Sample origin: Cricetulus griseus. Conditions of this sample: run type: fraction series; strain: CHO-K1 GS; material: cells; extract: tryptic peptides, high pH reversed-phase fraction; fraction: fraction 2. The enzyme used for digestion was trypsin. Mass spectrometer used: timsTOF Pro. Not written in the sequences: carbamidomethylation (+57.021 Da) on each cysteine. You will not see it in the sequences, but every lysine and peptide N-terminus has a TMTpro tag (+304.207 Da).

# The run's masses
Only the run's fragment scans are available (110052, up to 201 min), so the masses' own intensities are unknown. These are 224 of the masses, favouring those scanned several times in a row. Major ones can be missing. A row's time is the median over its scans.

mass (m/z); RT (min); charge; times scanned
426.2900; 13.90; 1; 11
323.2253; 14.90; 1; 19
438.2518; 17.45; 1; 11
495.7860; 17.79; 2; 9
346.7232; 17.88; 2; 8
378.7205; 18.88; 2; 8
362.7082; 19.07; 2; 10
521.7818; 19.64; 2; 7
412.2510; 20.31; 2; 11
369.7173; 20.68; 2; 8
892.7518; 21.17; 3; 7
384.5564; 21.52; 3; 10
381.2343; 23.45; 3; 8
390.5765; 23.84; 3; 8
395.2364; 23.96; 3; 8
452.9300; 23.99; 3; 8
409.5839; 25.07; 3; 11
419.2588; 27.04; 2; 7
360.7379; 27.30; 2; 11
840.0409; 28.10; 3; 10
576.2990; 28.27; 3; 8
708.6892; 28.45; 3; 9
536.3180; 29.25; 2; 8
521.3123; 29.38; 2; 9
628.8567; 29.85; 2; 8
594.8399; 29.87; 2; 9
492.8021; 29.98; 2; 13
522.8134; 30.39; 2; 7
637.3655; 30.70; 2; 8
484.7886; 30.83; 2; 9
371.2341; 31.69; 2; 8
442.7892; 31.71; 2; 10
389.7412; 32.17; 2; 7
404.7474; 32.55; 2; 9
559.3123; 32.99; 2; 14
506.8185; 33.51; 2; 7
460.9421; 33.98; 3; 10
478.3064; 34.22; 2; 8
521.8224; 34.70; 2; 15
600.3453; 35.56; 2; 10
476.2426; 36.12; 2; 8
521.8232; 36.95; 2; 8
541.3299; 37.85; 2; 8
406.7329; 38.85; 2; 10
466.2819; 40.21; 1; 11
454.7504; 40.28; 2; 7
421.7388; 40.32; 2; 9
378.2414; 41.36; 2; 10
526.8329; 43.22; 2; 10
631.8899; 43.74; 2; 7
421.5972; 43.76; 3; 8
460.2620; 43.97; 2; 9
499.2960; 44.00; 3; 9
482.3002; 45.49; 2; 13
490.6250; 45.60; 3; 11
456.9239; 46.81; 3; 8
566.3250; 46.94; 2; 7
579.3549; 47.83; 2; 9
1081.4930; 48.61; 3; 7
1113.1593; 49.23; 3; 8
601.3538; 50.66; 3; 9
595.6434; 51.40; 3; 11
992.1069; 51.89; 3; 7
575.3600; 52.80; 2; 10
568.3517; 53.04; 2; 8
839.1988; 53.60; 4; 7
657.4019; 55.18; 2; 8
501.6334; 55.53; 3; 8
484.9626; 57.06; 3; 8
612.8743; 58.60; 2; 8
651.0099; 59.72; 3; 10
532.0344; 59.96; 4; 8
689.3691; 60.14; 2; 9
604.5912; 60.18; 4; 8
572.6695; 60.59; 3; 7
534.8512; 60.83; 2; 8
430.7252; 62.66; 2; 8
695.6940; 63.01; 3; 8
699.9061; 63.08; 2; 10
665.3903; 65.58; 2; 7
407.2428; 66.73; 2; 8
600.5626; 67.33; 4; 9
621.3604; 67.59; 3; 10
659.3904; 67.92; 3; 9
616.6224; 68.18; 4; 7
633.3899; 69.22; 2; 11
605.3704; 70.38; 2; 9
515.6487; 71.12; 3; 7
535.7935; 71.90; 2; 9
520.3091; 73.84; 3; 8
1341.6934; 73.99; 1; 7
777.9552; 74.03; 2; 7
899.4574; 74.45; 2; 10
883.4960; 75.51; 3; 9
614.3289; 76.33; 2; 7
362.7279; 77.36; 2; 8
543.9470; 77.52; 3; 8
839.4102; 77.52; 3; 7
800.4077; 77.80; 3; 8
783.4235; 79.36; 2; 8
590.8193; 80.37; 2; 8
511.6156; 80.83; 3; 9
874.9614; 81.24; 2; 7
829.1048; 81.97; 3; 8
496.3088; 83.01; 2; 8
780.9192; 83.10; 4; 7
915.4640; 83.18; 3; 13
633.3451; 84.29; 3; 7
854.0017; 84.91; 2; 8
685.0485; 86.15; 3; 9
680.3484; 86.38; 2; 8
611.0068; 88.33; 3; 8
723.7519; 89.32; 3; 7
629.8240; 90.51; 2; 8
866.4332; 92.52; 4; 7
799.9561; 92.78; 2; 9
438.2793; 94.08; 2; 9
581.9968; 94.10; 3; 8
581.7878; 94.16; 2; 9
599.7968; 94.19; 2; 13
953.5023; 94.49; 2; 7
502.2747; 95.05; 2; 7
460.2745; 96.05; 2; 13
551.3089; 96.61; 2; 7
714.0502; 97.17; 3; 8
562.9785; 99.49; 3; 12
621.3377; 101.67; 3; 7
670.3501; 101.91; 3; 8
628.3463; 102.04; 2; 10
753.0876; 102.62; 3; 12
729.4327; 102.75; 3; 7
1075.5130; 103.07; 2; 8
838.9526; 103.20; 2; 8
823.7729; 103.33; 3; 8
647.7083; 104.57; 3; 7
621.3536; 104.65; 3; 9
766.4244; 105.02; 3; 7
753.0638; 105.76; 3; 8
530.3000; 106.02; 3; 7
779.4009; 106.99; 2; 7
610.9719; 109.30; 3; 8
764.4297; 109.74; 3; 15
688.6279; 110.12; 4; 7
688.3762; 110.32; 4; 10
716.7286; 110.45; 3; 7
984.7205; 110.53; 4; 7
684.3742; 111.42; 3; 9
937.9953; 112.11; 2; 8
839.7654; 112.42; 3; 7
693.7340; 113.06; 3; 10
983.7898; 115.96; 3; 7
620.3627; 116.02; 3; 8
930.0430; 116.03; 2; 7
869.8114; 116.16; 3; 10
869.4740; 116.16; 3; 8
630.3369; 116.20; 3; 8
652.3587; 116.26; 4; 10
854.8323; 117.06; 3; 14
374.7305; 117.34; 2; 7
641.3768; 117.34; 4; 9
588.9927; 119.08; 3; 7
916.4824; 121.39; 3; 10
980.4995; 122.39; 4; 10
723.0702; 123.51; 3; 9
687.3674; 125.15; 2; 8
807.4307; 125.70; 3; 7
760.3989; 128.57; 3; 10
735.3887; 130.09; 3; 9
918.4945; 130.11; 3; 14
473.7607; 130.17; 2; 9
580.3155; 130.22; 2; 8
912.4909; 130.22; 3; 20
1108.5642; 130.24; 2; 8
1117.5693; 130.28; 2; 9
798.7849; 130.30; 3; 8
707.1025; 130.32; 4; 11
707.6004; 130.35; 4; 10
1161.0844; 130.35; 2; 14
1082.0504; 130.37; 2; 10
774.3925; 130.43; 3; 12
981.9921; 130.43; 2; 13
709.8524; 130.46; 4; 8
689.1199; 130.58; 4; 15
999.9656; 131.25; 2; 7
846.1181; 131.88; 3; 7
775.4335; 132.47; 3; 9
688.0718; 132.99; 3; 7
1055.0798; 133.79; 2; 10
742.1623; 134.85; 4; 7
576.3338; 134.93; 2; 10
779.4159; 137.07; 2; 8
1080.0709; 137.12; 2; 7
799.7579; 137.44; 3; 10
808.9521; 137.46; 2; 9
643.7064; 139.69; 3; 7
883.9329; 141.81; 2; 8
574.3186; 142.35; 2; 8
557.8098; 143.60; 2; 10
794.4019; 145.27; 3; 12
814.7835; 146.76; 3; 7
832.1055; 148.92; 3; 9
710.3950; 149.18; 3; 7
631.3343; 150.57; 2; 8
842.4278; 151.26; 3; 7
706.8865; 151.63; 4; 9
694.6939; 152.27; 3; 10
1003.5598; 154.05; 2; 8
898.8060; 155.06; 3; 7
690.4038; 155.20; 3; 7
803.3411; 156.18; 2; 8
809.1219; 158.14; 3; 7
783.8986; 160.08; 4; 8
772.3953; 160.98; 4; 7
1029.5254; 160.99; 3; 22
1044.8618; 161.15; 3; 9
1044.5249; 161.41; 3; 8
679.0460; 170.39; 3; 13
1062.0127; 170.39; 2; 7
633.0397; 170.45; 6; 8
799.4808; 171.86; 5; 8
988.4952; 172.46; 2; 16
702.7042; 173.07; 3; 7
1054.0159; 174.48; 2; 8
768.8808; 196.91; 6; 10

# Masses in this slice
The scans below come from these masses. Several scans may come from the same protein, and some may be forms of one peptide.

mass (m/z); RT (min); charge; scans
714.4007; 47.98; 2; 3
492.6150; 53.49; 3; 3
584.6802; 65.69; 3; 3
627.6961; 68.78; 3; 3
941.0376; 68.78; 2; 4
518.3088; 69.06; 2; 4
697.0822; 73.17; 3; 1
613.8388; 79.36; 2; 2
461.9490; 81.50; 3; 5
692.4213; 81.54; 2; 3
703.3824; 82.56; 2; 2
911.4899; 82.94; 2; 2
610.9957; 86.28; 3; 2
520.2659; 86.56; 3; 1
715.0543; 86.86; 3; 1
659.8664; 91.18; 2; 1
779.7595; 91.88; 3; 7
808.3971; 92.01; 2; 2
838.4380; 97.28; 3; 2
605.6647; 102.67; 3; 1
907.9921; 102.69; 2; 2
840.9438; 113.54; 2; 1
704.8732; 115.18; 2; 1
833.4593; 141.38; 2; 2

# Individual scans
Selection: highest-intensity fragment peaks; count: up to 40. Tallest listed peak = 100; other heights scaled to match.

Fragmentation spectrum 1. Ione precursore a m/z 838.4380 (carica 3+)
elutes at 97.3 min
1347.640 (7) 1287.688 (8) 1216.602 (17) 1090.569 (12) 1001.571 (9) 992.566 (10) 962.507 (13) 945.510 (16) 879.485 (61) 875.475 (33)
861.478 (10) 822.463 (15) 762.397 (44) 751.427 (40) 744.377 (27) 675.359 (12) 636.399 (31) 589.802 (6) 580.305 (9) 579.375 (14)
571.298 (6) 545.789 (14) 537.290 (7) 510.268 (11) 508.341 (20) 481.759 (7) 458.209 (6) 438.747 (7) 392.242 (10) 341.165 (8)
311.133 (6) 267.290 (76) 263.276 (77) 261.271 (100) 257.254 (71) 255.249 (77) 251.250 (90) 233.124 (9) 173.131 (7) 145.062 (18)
Peaks accounted for:
508.341: y2
579.375: y3
636.399: y4
751.427: y5
822.463: y6
879.485: y7
992.566: y8
392.242: b1
675.359: b4
762.397: b5
875.475: b6
962.507: b7
1090.569: b9
861.478: y7-H2O
744.377: b5-H2O
1216.602: b11-H2O
Peptide: SPADSLSGASGASELGADGAGK
Conf.: firm
Protein: Interferon regulatory factor 2-binding protein 2 isoform X2 (Irf2bp2, A0A9J7FHM3)

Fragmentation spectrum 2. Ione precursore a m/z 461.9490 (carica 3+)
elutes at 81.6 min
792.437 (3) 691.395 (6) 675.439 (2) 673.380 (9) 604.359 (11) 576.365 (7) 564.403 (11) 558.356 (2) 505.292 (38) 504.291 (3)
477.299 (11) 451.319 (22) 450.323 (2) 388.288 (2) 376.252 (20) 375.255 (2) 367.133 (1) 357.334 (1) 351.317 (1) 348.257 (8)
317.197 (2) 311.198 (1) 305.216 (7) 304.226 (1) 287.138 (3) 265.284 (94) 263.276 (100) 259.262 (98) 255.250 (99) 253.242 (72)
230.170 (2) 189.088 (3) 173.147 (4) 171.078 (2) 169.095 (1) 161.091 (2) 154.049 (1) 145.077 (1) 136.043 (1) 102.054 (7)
Peaks accounted for:
451.319: y1
564.403: y2
376.252: b1
505.292: b2
604.359: b3
691.395: b4
675.439: y3-H2O
673.380: b4-H2O
348.257: a1
477.299: a2
576.365: a3
102.054: Imm-E
305.216: cleaved tag
Peptide: AEVSELK
Conf.: firm
Protein: Tropomyosin 4 (Tpm4, A0A8C2QIX5)

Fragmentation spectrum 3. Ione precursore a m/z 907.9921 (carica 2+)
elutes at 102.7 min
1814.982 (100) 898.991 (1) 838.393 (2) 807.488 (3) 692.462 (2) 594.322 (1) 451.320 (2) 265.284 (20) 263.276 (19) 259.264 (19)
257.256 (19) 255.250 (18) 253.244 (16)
Peaks accounted for:
451.320: y1
692.462: y4
807.488: y5
594.322: b3
838.393: b5
898.991: p-H2O++
1814.982: p
Peptide: SMAEDAVDAAVK
Conf.: good
Protein: Glycerol-3-phosphate dehydrogenase (Gpd2, G3HT22)

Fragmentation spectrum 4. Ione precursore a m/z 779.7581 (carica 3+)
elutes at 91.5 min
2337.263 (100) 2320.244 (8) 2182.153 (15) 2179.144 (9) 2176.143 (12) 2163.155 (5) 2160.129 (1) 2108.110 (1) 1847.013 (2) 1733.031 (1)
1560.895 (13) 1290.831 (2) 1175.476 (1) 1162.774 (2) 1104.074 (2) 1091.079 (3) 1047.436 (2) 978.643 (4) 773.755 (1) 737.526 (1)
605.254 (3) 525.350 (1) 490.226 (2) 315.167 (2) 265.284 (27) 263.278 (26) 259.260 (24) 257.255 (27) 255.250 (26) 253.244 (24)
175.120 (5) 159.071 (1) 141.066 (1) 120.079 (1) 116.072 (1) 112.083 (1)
Peaks accounted for:
175.120: y1
490.226: y4
605.254: y5
1047.436: y9
1175.476: y10
737.526: b1
978.643: b3
525.350: b4++
1162.774: b5
1290.831: b6
1733.031: b10
2163.155: b14
773.755: p-H2O+++
2337.263: p
Peptide: KIQALQQQADDAEDR
Conf.: good
Protein: Tropomyosin 4 (Tpm4, A0A8C2QIX5)

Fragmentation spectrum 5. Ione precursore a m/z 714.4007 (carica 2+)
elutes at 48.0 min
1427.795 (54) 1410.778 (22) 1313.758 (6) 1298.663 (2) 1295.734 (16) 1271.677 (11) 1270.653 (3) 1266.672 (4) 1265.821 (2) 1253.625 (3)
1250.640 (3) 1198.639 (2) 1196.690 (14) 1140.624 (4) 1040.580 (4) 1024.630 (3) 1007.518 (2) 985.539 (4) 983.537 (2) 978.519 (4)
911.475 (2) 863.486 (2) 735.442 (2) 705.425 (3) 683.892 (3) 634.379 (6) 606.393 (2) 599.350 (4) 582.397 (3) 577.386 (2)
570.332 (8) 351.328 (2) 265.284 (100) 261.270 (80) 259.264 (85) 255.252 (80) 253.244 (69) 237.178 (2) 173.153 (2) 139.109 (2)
Peaks accounted for: none made
Peptide: no confident match

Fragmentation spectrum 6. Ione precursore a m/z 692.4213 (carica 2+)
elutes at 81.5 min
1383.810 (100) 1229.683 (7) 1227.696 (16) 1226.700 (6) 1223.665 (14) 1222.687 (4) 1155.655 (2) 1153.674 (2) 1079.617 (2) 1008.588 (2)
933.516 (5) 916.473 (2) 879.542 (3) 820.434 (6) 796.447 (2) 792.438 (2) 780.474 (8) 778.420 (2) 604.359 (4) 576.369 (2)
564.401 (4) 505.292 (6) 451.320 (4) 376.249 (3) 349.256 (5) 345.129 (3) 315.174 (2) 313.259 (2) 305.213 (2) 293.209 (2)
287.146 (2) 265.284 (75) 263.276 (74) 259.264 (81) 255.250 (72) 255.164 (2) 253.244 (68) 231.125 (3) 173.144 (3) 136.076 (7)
The same neutral mass as scan 2, in a different charge state and at about the same time. Recurring here: that scan's b1, b2, b3, y1 and y2.
Peaks accounted for:
451.320: y1
564.401: y2
780.474: y4
879.542: y5
1008.588: y6
376.249: b1
505.292: b2
604.359: b3
820.434: b5
933.516: b6
576.369: a3
792.438: a5
305.213: cleaved tag
Peptide: AEVSELK
Conf.: good
Protein: Tropomyosin 4 (Tpm4, A0A8C2QIX5)

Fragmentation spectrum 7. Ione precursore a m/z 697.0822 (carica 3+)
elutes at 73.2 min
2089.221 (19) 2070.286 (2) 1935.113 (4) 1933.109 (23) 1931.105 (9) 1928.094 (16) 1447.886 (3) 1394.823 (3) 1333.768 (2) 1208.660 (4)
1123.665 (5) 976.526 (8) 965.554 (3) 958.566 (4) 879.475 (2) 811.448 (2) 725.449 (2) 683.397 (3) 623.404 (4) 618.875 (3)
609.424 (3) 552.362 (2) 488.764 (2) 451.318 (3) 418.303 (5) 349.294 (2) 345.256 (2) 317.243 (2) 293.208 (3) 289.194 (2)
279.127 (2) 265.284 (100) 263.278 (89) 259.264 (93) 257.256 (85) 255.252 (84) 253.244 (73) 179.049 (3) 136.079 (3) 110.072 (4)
Peaks accounted for:
451.318: y1
552.362: y2
623.404: y3
1123.665: b4
618.875: b5++
683.397: b6++
811.448: b9-NH3++
2089.221: p
Peptide: KQEELETATK
Conf.: good
Protein: Glycerol-3-phosphate dehydrogenase (Gpd2, G3HT22)

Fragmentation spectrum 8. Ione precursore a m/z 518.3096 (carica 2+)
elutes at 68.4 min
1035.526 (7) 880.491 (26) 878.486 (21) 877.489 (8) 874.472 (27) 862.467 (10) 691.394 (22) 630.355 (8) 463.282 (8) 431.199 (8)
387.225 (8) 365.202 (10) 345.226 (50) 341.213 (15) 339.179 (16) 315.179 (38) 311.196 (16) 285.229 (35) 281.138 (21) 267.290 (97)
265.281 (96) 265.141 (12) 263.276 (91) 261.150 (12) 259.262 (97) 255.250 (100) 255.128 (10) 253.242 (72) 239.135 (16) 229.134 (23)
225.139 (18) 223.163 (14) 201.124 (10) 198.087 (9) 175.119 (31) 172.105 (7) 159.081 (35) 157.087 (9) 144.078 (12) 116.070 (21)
Peaks accounted for:
175.119: y1
345.226: y3
630.355: y6
463.282: b2
691.394: b4
Peptide: TGLDIGR
Conf.: good
Protein: Mitochondrial transcription rescue factor 1 (Mtres1, G3GXJ2)

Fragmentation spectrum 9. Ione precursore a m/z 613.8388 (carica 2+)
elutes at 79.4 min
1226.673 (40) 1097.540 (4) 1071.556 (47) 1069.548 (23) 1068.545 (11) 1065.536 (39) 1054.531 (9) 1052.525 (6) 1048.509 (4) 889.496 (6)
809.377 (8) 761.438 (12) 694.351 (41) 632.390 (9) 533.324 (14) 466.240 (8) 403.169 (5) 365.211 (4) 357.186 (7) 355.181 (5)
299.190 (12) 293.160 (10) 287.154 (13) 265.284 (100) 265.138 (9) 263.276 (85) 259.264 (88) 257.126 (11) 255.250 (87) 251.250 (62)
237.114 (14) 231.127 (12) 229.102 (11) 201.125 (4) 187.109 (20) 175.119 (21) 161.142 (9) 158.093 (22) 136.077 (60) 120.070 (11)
Peaks accounted for:
175.119: y1
466.240: y3
694.351: y5
809.377: y6
533.324: b2
632.390: b3
761.438: b4
889.496: b5
158.093: y1-NH3
1226.673: p
136.077: Imm-Y
Peptide: LDVEQYR
Conf.: firm
Protein: Glycerol-3-phosphate dehydrogenase (Gpd2, G3HT22)

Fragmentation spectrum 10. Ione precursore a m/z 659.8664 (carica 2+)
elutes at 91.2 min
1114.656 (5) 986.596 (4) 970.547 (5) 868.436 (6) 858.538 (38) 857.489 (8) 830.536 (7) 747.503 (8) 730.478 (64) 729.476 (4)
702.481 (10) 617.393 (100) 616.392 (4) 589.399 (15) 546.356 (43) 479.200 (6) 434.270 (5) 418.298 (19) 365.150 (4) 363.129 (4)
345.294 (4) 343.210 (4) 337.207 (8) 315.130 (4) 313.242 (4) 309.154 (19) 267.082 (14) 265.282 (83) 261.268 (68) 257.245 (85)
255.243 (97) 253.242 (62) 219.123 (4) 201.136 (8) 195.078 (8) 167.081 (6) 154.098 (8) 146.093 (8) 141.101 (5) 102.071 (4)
Peaks accounted for:
418.298: b1
546.356: b2
617.393: b3
730.478: b4
858.538: b5
986.596: b6
1114.656: b7
315.130: y3-H2O
589.399: a3
702.481: a4
830.536: a5
Peptide: IQALQQQAD
Conf.: firm
Protein: Tropomyosin 4 (Tpm4, A0A8C2QIX5)

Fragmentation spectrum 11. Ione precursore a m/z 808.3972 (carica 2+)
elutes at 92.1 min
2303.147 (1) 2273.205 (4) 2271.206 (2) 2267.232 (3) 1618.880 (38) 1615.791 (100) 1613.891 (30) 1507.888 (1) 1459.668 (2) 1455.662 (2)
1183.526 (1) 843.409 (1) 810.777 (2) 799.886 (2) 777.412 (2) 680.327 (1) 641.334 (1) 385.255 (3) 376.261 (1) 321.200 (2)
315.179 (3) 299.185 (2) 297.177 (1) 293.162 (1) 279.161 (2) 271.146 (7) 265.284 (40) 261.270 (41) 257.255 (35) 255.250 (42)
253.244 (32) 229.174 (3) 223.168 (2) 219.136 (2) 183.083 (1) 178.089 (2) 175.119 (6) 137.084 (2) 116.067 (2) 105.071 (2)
Peaks accounted for:
175.119: y1
385.255: y3
1183.526: y9
680.327: b3
843.409: b4
799.886: p-NH3++
1615.791: p
Peptide: QSCYLCDLPR
Conf.: good
Protein: Interferon regulatory factor 2-binding protein 2 isoform X2 (Irf2bp2, A0A9J7FHM3)

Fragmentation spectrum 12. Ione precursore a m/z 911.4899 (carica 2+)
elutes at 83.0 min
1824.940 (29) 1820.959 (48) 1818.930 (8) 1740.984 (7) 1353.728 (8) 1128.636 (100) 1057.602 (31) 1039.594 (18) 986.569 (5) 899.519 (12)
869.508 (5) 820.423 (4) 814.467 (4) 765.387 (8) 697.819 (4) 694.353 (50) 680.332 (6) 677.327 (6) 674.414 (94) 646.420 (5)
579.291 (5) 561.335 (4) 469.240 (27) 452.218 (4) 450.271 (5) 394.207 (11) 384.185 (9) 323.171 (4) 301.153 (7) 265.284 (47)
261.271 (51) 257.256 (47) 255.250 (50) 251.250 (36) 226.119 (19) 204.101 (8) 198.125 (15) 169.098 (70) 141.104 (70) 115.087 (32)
Peaks accounted for:
204.101: y2
301.153: y3
469.240: y5
694.353: y7
765.387: y8
561.335: b4
674.414: b5
899.519: b7
986.569: b8
1057.602: b9
1128.636: b10
1353.728: b12
452.218: y5-NH3
677.327: y7-NH3
1039.594: b9-H2O
646.420: a5
323.171: int. PQP
394.207: int. APQP
Peptide: AGAGLPQSAAPQPAPAN
Conf.: firm
Protein: Interferon regulatory factor 2-binding protein 2 isoform X2 (Irf2bp2, A0A9J7FHM3)

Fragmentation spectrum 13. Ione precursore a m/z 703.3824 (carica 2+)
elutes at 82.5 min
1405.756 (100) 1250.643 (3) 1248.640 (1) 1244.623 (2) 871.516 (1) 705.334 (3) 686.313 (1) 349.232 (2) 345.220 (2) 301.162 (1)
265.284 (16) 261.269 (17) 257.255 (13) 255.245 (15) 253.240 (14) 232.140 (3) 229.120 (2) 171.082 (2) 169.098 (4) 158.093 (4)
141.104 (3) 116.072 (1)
Peaks accounted for:
232.140: y2
871.516: b6
158.093: y1-NH3
686.313: y7-NH3
1405.756: p
Peptide: GLLDPATSDGR
Conf.: tentative
Protein: Glycerol-3-phosphate dehydrogenase (Gpd2, G3HT22), if the peptide is right

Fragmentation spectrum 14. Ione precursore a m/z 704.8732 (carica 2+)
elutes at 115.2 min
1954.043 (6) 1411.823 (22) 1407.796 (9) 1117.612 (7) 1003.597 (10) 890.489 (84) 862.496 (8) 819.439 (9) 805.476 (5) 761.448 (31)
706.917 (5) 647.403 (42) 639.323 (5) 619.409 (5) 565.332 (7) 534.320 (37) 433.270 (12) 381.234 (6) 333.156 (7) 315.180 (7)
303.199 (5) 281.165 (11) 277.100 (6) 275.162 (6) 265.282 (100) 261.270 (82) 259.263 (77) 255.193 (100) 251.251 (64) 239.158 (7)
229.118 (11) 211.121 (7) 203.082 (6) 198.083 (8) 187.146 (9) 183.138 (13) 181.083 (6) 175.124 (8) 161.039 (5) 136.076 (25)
Peaks accounted for:
433.270: b1
534.320: b2
647.403: b3
761.448: b4
890.489: b5
1117.612: b7
619.409: a3
862.496: a5
Peptide: QTLNELNCI
Conf.: firm
Protein: Tropomyosin 4 (Tpm4, A0A8C2QIX5)

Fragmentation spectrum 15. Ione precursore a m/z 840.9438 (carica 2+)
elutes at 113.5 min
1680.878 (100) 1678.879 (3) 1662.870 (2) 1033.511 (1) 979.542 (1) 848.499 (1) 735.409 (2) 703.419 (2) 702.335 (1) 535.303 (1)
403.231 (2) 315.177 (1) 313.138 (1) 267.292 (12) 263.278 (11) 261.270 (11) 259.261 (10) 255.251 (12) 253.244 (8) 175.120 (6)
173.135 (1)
Peaks accounted for:
175.120: y1
403.231: y3
702.335: y6
1033.511: y9
535.303: b2
735.409: b4
848.499: b5
979.542: b6
1680.878: p
Peptide: TEISLMPSDIDR
Conf.: good
Protein: Glycerol-3-phosphate dehydrogenase (Gpd2, G3HT22)

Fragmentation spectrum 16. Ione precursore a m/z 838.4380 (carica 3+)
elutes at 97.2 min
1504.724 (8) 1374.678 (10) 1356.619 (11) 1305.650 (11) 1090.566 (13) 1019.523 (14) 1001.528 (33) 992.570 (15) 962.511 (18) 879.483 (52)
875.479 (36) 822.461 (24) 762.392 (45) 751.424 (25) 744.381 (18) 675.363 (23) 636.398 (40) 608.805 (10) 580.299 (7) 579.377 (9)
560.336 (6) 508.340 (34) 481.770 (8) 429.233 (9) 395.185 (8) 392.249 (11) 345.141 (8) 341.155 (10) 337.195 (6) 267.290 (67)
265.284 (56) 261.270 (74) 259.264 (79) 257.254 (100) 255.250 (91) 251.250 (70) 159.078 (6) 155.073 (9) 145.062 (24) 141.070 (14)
The same precursor as scan 1 and at about the same time. Shared peaks include that scan's b9, y2, y3, y4, y5, y6, y7 and y8.
Peaks accounted for:
508.340: y2
579.377: y3
636.398: y4
751.424: y5
822.461: y6
879.483: y7
992.570: y8
392.249: b1
560.336: b3
675.363: b4
762.392: b5
875.479: b6
962.511: b7
1019.523: b8
1090.566: b9
1305.650: b12
744.381: b5-H2O
1001.528: b8-H2O
1374.678: b13-H2O
345.141: int. GASE
Peptide: SPADSLSGASGASELGADGAGK
Conf.: firm
Protein: Interferon regulatory factor 2-binding protein 2 isoform X2 (Irf2bp2, A0A9J7FHM3)

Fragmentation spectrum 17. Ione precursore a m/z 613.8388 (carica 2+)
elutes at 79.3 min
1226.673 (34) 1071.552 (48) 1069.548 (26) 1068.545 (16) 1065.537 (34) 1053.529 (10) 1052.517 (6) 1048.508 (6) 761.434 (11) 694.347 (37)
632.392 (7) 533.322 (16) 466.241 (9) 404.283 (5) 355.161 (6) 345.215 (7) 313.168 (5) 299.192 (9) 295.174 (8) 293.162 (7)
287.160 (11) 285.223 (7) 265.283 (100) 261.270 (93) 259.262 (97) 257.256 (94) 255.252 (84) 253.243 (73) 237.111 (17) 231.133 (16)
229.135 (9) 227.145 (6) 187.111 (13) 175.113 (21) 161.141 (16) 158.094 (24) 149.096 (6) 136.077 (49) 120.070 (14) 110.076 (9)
Same precursor as scan 9 and at about the same time. Recurring here: that scan's b2, b3, b4, y3 and y5.
Peaks accounted for:
466.241: y3
694.347: y5
533.322: b2
632.392: b3
761.434: b4
158.094: y1-NH3
1226.673: p
136.077: Imm-Y
Peptide: LDVEQYR
Conf.: good
Protein: Glycerol-3-phosphate dehydrogenase (Gpd2, G3HT22)

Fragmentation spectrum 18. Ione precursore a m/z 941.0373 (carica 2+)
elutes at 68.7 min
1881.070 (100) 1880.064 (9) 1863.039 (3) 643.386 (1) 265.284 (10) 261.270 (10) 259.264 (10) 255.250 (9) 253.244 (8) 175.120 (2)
Peaks accounted for:
175.120: y1
643.386: y6
1881.070: p
Peptide: EKAEGDVAALNR
Conf.: tentative
Protein: Tropomyosin 4 (Tpm4, A0A8C2QIX5), if the peptide is right

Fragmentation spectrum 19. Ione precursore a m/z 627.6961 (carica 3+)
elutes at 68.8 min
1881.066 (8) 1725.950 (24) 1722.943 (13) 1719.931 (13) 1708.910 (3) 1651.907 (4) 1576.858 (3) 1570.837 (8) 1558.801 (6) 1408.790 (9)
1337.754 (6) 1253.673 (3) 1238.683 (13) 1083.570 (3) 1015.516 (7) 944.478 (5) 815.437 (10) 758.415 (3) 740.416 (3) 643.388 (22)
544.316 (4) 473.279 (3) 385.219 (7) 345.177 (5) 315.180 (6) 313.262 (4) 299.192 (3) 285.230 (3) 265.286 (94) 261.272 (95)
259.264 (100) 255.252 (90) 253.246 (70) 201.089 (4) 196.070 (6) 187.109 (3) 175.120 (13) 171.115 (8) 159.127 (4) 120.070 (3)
Peaks accounted for:
175.120: y1
473.279: y4
544.316: y5
643.388: y6
758.415: y7
815.437: y8
944.478: y9
1015.516: y10
1238.683: b6
1337.754: b7
1408.790: b8
740.416: b9++
385.219: y3-NH3
1881.066: p
Peptide: EKAEGDVAALNR
Conf.: firm
Protein: Tropomyosin 4 (Tpm4, A0A8C2QIX5)

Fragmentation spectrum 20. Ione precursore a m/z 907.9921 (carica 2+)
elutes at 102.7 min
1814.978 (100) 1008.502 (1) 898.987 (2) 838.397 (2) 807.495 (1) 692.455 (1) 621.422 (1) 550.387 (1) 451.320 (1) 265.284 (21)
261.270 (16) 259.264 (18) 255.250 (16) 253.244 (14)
Same precursor as scan 3 and at about the same time. Shared peaks include scan 3's b5, y1, y4 and y5.
Peaks accounted for:
451.320: y1
550.387: y2
621.422: y3
692.455: y4
807.495: y5
838.397: b5
1008.502: b7
898.987: p-H2O++
1814.978: p
Peptide: SMAEDAVDAAVK
Conf.: good
Protein: Glycerol-3-phosphate dehydrogenase (Gpd2, G3HT22)

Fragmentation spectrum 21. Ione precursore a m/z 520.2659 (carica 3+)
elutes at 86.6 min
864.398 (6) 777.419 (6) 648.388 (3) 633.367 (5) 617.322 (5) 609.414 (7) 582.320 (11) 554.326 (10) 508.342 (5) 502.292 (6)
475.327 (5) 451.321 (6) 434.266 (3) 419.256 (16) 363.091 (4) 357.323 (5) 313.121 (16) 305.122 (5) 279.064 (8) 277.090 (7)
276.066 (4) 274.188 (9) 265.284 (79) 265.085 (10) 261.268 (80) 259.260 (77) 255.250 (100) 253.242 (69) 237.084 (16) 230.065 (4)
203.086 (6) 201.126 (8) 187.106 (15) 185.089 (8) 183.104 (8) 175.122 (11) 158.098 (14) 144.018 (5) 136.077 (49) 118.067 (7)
Peaks accounted for:
175.122: y1
274.188: y2
502.292: y4
617.322: y5
864.398: y7
419.256: b1
582.320: b2
554.326: a2
136.077: Imm-Y
Peptide: NYLSCDVEVR
Conf.: firm
Protein: Glycerol-3-phosphate dehydrogenase (Gpd2, G3HT22)

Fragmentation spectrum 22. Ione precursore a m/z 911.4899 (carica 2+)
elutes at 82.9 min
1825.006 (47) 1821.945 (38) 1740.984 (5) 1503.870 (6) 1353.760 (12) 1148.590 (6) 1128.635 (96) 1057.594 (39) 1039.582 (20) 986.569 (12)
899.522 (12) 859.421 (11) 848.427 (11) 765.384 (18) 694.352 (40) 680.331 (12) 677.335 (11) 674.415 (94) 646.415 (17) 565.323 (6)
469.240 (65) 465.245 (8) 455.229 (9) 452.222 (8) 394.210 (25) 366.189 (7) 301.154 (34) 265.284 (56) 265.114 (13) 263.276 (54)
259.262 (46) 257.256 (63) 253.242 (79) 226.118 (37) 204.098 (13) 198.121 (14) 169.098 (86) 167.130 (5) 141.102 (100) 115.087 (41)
The same precursor as scan 12 and at about the same time. The peaks in common include scan 12's b8, b9, b10, y2, y3, y5, y7 and y8.
Peaks accounted for:
204.098: y2
301.154: y3
469.240: y5
694.352: y7
765.384: y8
1148.590: y12
674.415: b5
899.522: b7
986.569: b8
1057.594: b9
1128.635: b10
1353.760: b12
452.222: y5-NH3
677.335: y7-NH3
1039.582: b9-H2O
394.210: int. APQP
Peptide: AGAGLPQSAAPQPAPAN
Conf.: firm
Protein: Interferon regulatory factor 2-binding protein 2 isoform X2 (Irf2bp2, A0A9J7FHM3)

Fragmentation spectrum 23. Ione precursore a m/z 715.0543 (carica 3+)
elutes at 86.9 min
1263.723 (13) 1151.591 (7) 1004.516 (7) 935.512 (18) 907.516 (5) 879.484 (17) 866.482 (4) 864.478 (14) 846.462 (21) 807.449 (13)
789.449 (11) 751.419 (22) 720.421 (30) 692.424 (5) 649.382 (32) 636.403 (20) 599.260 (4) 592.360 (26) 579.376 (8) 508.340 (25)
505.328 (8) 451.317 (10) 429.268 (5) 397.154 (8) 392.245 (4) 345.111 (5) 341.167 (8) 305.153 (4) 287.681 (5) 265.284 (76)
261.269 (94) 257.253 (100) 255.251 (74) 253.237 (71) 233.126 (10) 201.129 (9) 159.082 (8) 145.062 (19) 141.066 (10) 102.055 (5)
Against scan 1, this peptide measures about 370.15 Da lighter. Recurring here: scan 1's b1, y2, y3, y4, y5 and y7. Moved by the same mass: that scan's b6 to 505.328 (b2 here), b7 to 592.360 (b3 here), b9 to 720.421 (b5 here).
Peaks accounted for:
451.317: y1
508.340: y2
579.376: y3
636.403: y4
751.419: y5
879.484: y7
392.245: b1
505.328: b2
592.360: b3
649.382: b4
720.421: b5
807.449: b6
864.478: b7
935.512: b8
1151.591: b10
789.449: b6-H2O
846.462: b7-H2O
1004.516: b9-H2O
692.424: a5
907.516: a8
102.055: Imm-E
Peptide: SLSGASGASELGADGAGK
Conf.: firm
Protein: Interferon regulatory factor 2-binding protein 2 isoform X2 (Irf2bp2, A0A9J7FHM3)

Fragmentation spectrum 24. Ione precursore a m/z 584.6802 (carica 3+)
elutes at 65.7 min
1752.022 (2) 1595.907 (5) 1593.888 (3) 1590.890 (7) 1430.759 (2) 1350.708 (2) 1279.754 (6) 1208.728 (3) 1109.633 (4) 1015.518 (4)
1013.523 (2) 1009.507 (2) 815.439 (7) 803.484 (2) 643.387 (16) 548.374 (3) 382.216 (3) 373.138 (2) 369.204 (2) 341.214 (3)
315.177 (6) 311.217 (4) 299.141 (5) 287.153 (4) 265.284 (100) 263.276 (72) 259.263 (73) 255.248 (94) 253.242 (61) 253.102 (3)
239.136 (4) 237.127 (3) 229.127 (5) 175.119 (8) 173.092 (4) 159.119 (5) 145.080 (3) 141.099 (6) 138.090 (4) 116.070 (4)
Compared with scan 19, this peptide measures about 129.05 Da lighter. Recurring here: scan 19's y1, y6, y8 and y10. Moved by the same mass: scan 19's b7 to 1208.728 (b6 here), b8 to 1279.754 (b7 here).
Peaks accounted for:
175.119: y1
643.387: y6
815.439: y8
1015.518: y10
1208.728: b6
1279.754: b7
1752.022: p
Peptide: KAEGDVAALNR
Conf.: good
Protein: Tropomyosin 4 (Tpm4, A0A8C2QIX5)

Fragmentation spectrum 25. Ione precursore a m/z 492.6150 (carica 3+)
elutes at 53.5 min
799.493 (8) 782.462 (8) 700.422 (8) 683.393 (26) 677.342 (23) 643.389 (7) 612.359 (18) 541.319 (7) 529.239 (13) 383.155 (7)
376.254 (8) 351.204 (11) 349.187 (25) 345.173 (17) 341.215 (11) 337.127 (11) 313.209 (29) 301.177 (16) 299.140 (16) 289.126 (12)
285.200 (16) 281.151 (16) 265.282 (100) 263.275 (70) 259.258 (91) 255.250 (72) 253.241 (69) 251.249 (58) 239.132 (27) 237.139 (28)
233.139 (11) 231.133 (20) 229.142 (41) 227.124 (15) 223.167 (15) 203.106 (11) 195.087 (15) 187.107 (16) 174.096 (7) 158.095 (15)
Peaks accounted for:
700.422: y6
799.493: y7
376.254: b1
677.342: b4
158.095: y1-NH3
313.209: y2-H2O
541.319: y4-NH3
612.359: y5-NH3
683.393: y6-NH3
782.462: y7-NH3
Peptide: AEGDVAALNRR
Conf.: good
Protein: Tropomyosin 4 (Tpm4, A0A8C2QIX5)

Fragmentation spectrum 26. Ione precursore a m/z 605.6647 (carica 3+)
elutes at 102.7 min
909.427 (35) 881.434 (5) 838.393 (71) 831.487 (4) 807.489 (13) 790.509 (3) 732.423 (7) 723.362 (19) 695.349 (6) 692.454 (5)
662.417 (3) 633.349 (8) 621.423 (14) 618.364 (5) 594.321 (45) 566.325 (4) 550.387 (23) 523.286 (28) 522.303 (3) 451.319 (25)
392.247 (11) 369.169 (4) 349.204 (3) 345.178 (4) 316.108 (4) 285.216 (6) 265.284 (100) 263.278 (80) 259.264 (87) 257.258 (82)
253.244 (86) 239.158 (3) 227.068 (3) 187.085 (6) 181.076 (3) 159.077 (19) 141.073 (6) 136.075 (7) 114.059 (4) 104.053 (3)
The same neutral mass as scan 3, in a different charge state and at about the same time. Shared peaks include that scan's b3, b5, y1, y4 and y5.
Peaks accounted for:
451.319: y1
550.387: y2
621.423: y3
692.454: y4
807.489: y5
392.247: b1
523.286: b2
594.321: b3
723.362: b4
838.393: b5
909.427: b6
566.325: a3
881.434: a6
104.053: Imm-M
Peptide: SMAEDAVDAAVK
Conf.: firm
Protein: Glycerol-3-phosphate dehydrogenase (Gpd2, G3HT22)

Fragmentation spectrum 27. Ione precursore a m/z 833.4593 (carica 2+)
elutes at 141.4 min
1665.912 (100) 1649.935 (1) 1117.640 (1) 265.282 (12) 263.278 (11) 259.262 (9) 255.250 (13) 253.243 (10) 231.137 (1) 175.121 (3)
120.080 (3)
Peaks accounted for:
175.121: y1
1117.640: y9
1665.912: p
120.080: Imm-F
Peptide: EDINFILNEVR
Conf.: tentative
Protein: Glycerol-3-phosphate dehydrogenase (Gpd2, G3HT22), if the peptide is right

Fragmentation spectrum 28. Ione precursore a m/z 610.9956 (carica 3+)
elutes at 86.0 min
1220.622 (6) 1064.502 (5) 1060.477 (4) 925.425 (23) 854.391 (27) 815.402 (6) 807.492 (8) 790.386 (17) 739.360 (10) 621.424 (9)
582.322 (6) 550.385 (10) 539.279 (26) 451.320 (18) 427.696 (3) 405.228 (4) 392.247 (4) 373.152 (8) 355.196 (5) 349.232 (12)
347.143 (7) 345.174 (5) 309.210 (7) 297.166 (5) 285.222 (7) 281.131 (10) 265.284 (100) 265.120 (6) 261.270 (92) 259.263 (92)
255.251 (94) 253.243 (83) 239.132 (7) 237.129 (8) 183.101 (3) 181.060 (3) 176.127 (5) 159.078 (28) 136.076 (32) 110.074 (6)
Compared with scan 26, this peptide measures about 15.99 Da heavier. Recurring here: scan 26's b1, y1, y2, y3 and y5. Moved by the same mass: that scan's b2 to 539.279, b4 to 739.360, b5 to 854.391, b6 to 925.425.
Peaks accounted for:
451.320: y1
550.385: y2
621.424: y3
807.492: y5
392.247: b1
539.279: b2
739.360: b4
854.391: b5
925.425: b6
790.386: b5-CH4SO
582.322: a3
Peptide: SM(ox)AEDAVDAAVK
Conf.: firm
Protein: Glycerol-3-phosphate dehydrogenase (Gpd2, G3HT22)

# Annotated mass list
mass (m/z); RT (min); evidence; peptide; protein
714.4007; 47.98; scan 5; unknown; -
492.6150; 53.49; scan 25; AEGDVAALNRR; Tpm4
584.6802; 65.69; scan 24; KAEGDVAALNR; Tpm4
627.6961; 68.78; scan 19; EKAEGDVAALNR; Tpm4
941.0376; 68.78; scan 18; EKAEGDVAALNR (uncertain); Tpm4, if the peptide is right
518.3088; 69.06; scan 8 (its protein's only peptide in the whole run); TGLDIGR; Mtres1 (rests on one peptide)
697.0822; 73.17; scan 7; KQEELETATK; Gpd2
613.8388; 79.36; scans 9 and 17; LDVEQYR; Gpd2
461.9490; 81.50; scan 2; AEVSELK; Tpm4
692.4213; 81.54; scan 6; AEVSELK; Tpm4
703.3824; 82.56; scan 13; GLLDPATSDGR (uncertain); Gpd2, if the peptide is right
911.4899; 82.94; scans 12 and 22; AGAGLPQSAAPQPAPAN; Irf2bp2
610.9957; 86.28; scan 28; SM(ox)AEDAVDAAVK; Gpd2
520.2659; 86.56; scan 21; NYLSCDVEVR; Gpd2
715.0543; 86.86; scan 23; SLSGASGASELGADGAGK; Irf2bp2
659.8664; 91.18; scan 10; IQALQQQAD; Tpm4
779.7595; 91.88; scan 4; KIQALQQQADDAEDR; Tpm4
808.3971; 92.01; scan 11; QSCYLCDLPR; Irf2bp2
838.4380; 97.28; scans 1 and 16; SPADSLSGASGASELGADGAGK; Irf2bp2
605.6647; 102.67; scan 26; SMAEDAVDAAVK; Gpd2
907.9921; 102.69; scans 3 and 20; SMAEDAVDAAVK; Gpd2
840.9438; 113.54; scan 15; TEISLMPSDIDR; Gpd2
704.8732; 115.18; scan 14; QTLNELNCI; Tpm4
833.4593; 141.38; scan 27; EDINFILNEVR (uncertain); Gpd2, if the peptide is right

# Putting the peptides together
- Scans 1, 11, 12, 16, 22 and 23: 4 peptides of Interferon regulatory factor 2-binding protein 2 isoform X2 (Irf2bp2, A0A9J7FHM3). These scans cover residues 14-23, 132-148 and 249-270 of its 568 residues.
- Scans 2, 4, 6, 10, 14, 19, 24 and 25: 7 peptides of Tropomyosin 4 (Tpm4, A0A8C2QIX5). These scans cover residues 13-27, 43-55, 147-153 and 240-248 of its 248 residues. Scan 18 may belong here too.
- Scans 3, 7, 9, 15, 17, 20, 21, 26 and 28: 5 peptides of Glycerol-3-phosphate dehydrogenase (Gpd2, G3HT22). These scans cover residues 129-135, 381-390, 442-453, 588-597 and 616-627 of its 727 residues. Scans 13 and 27 may belong here too.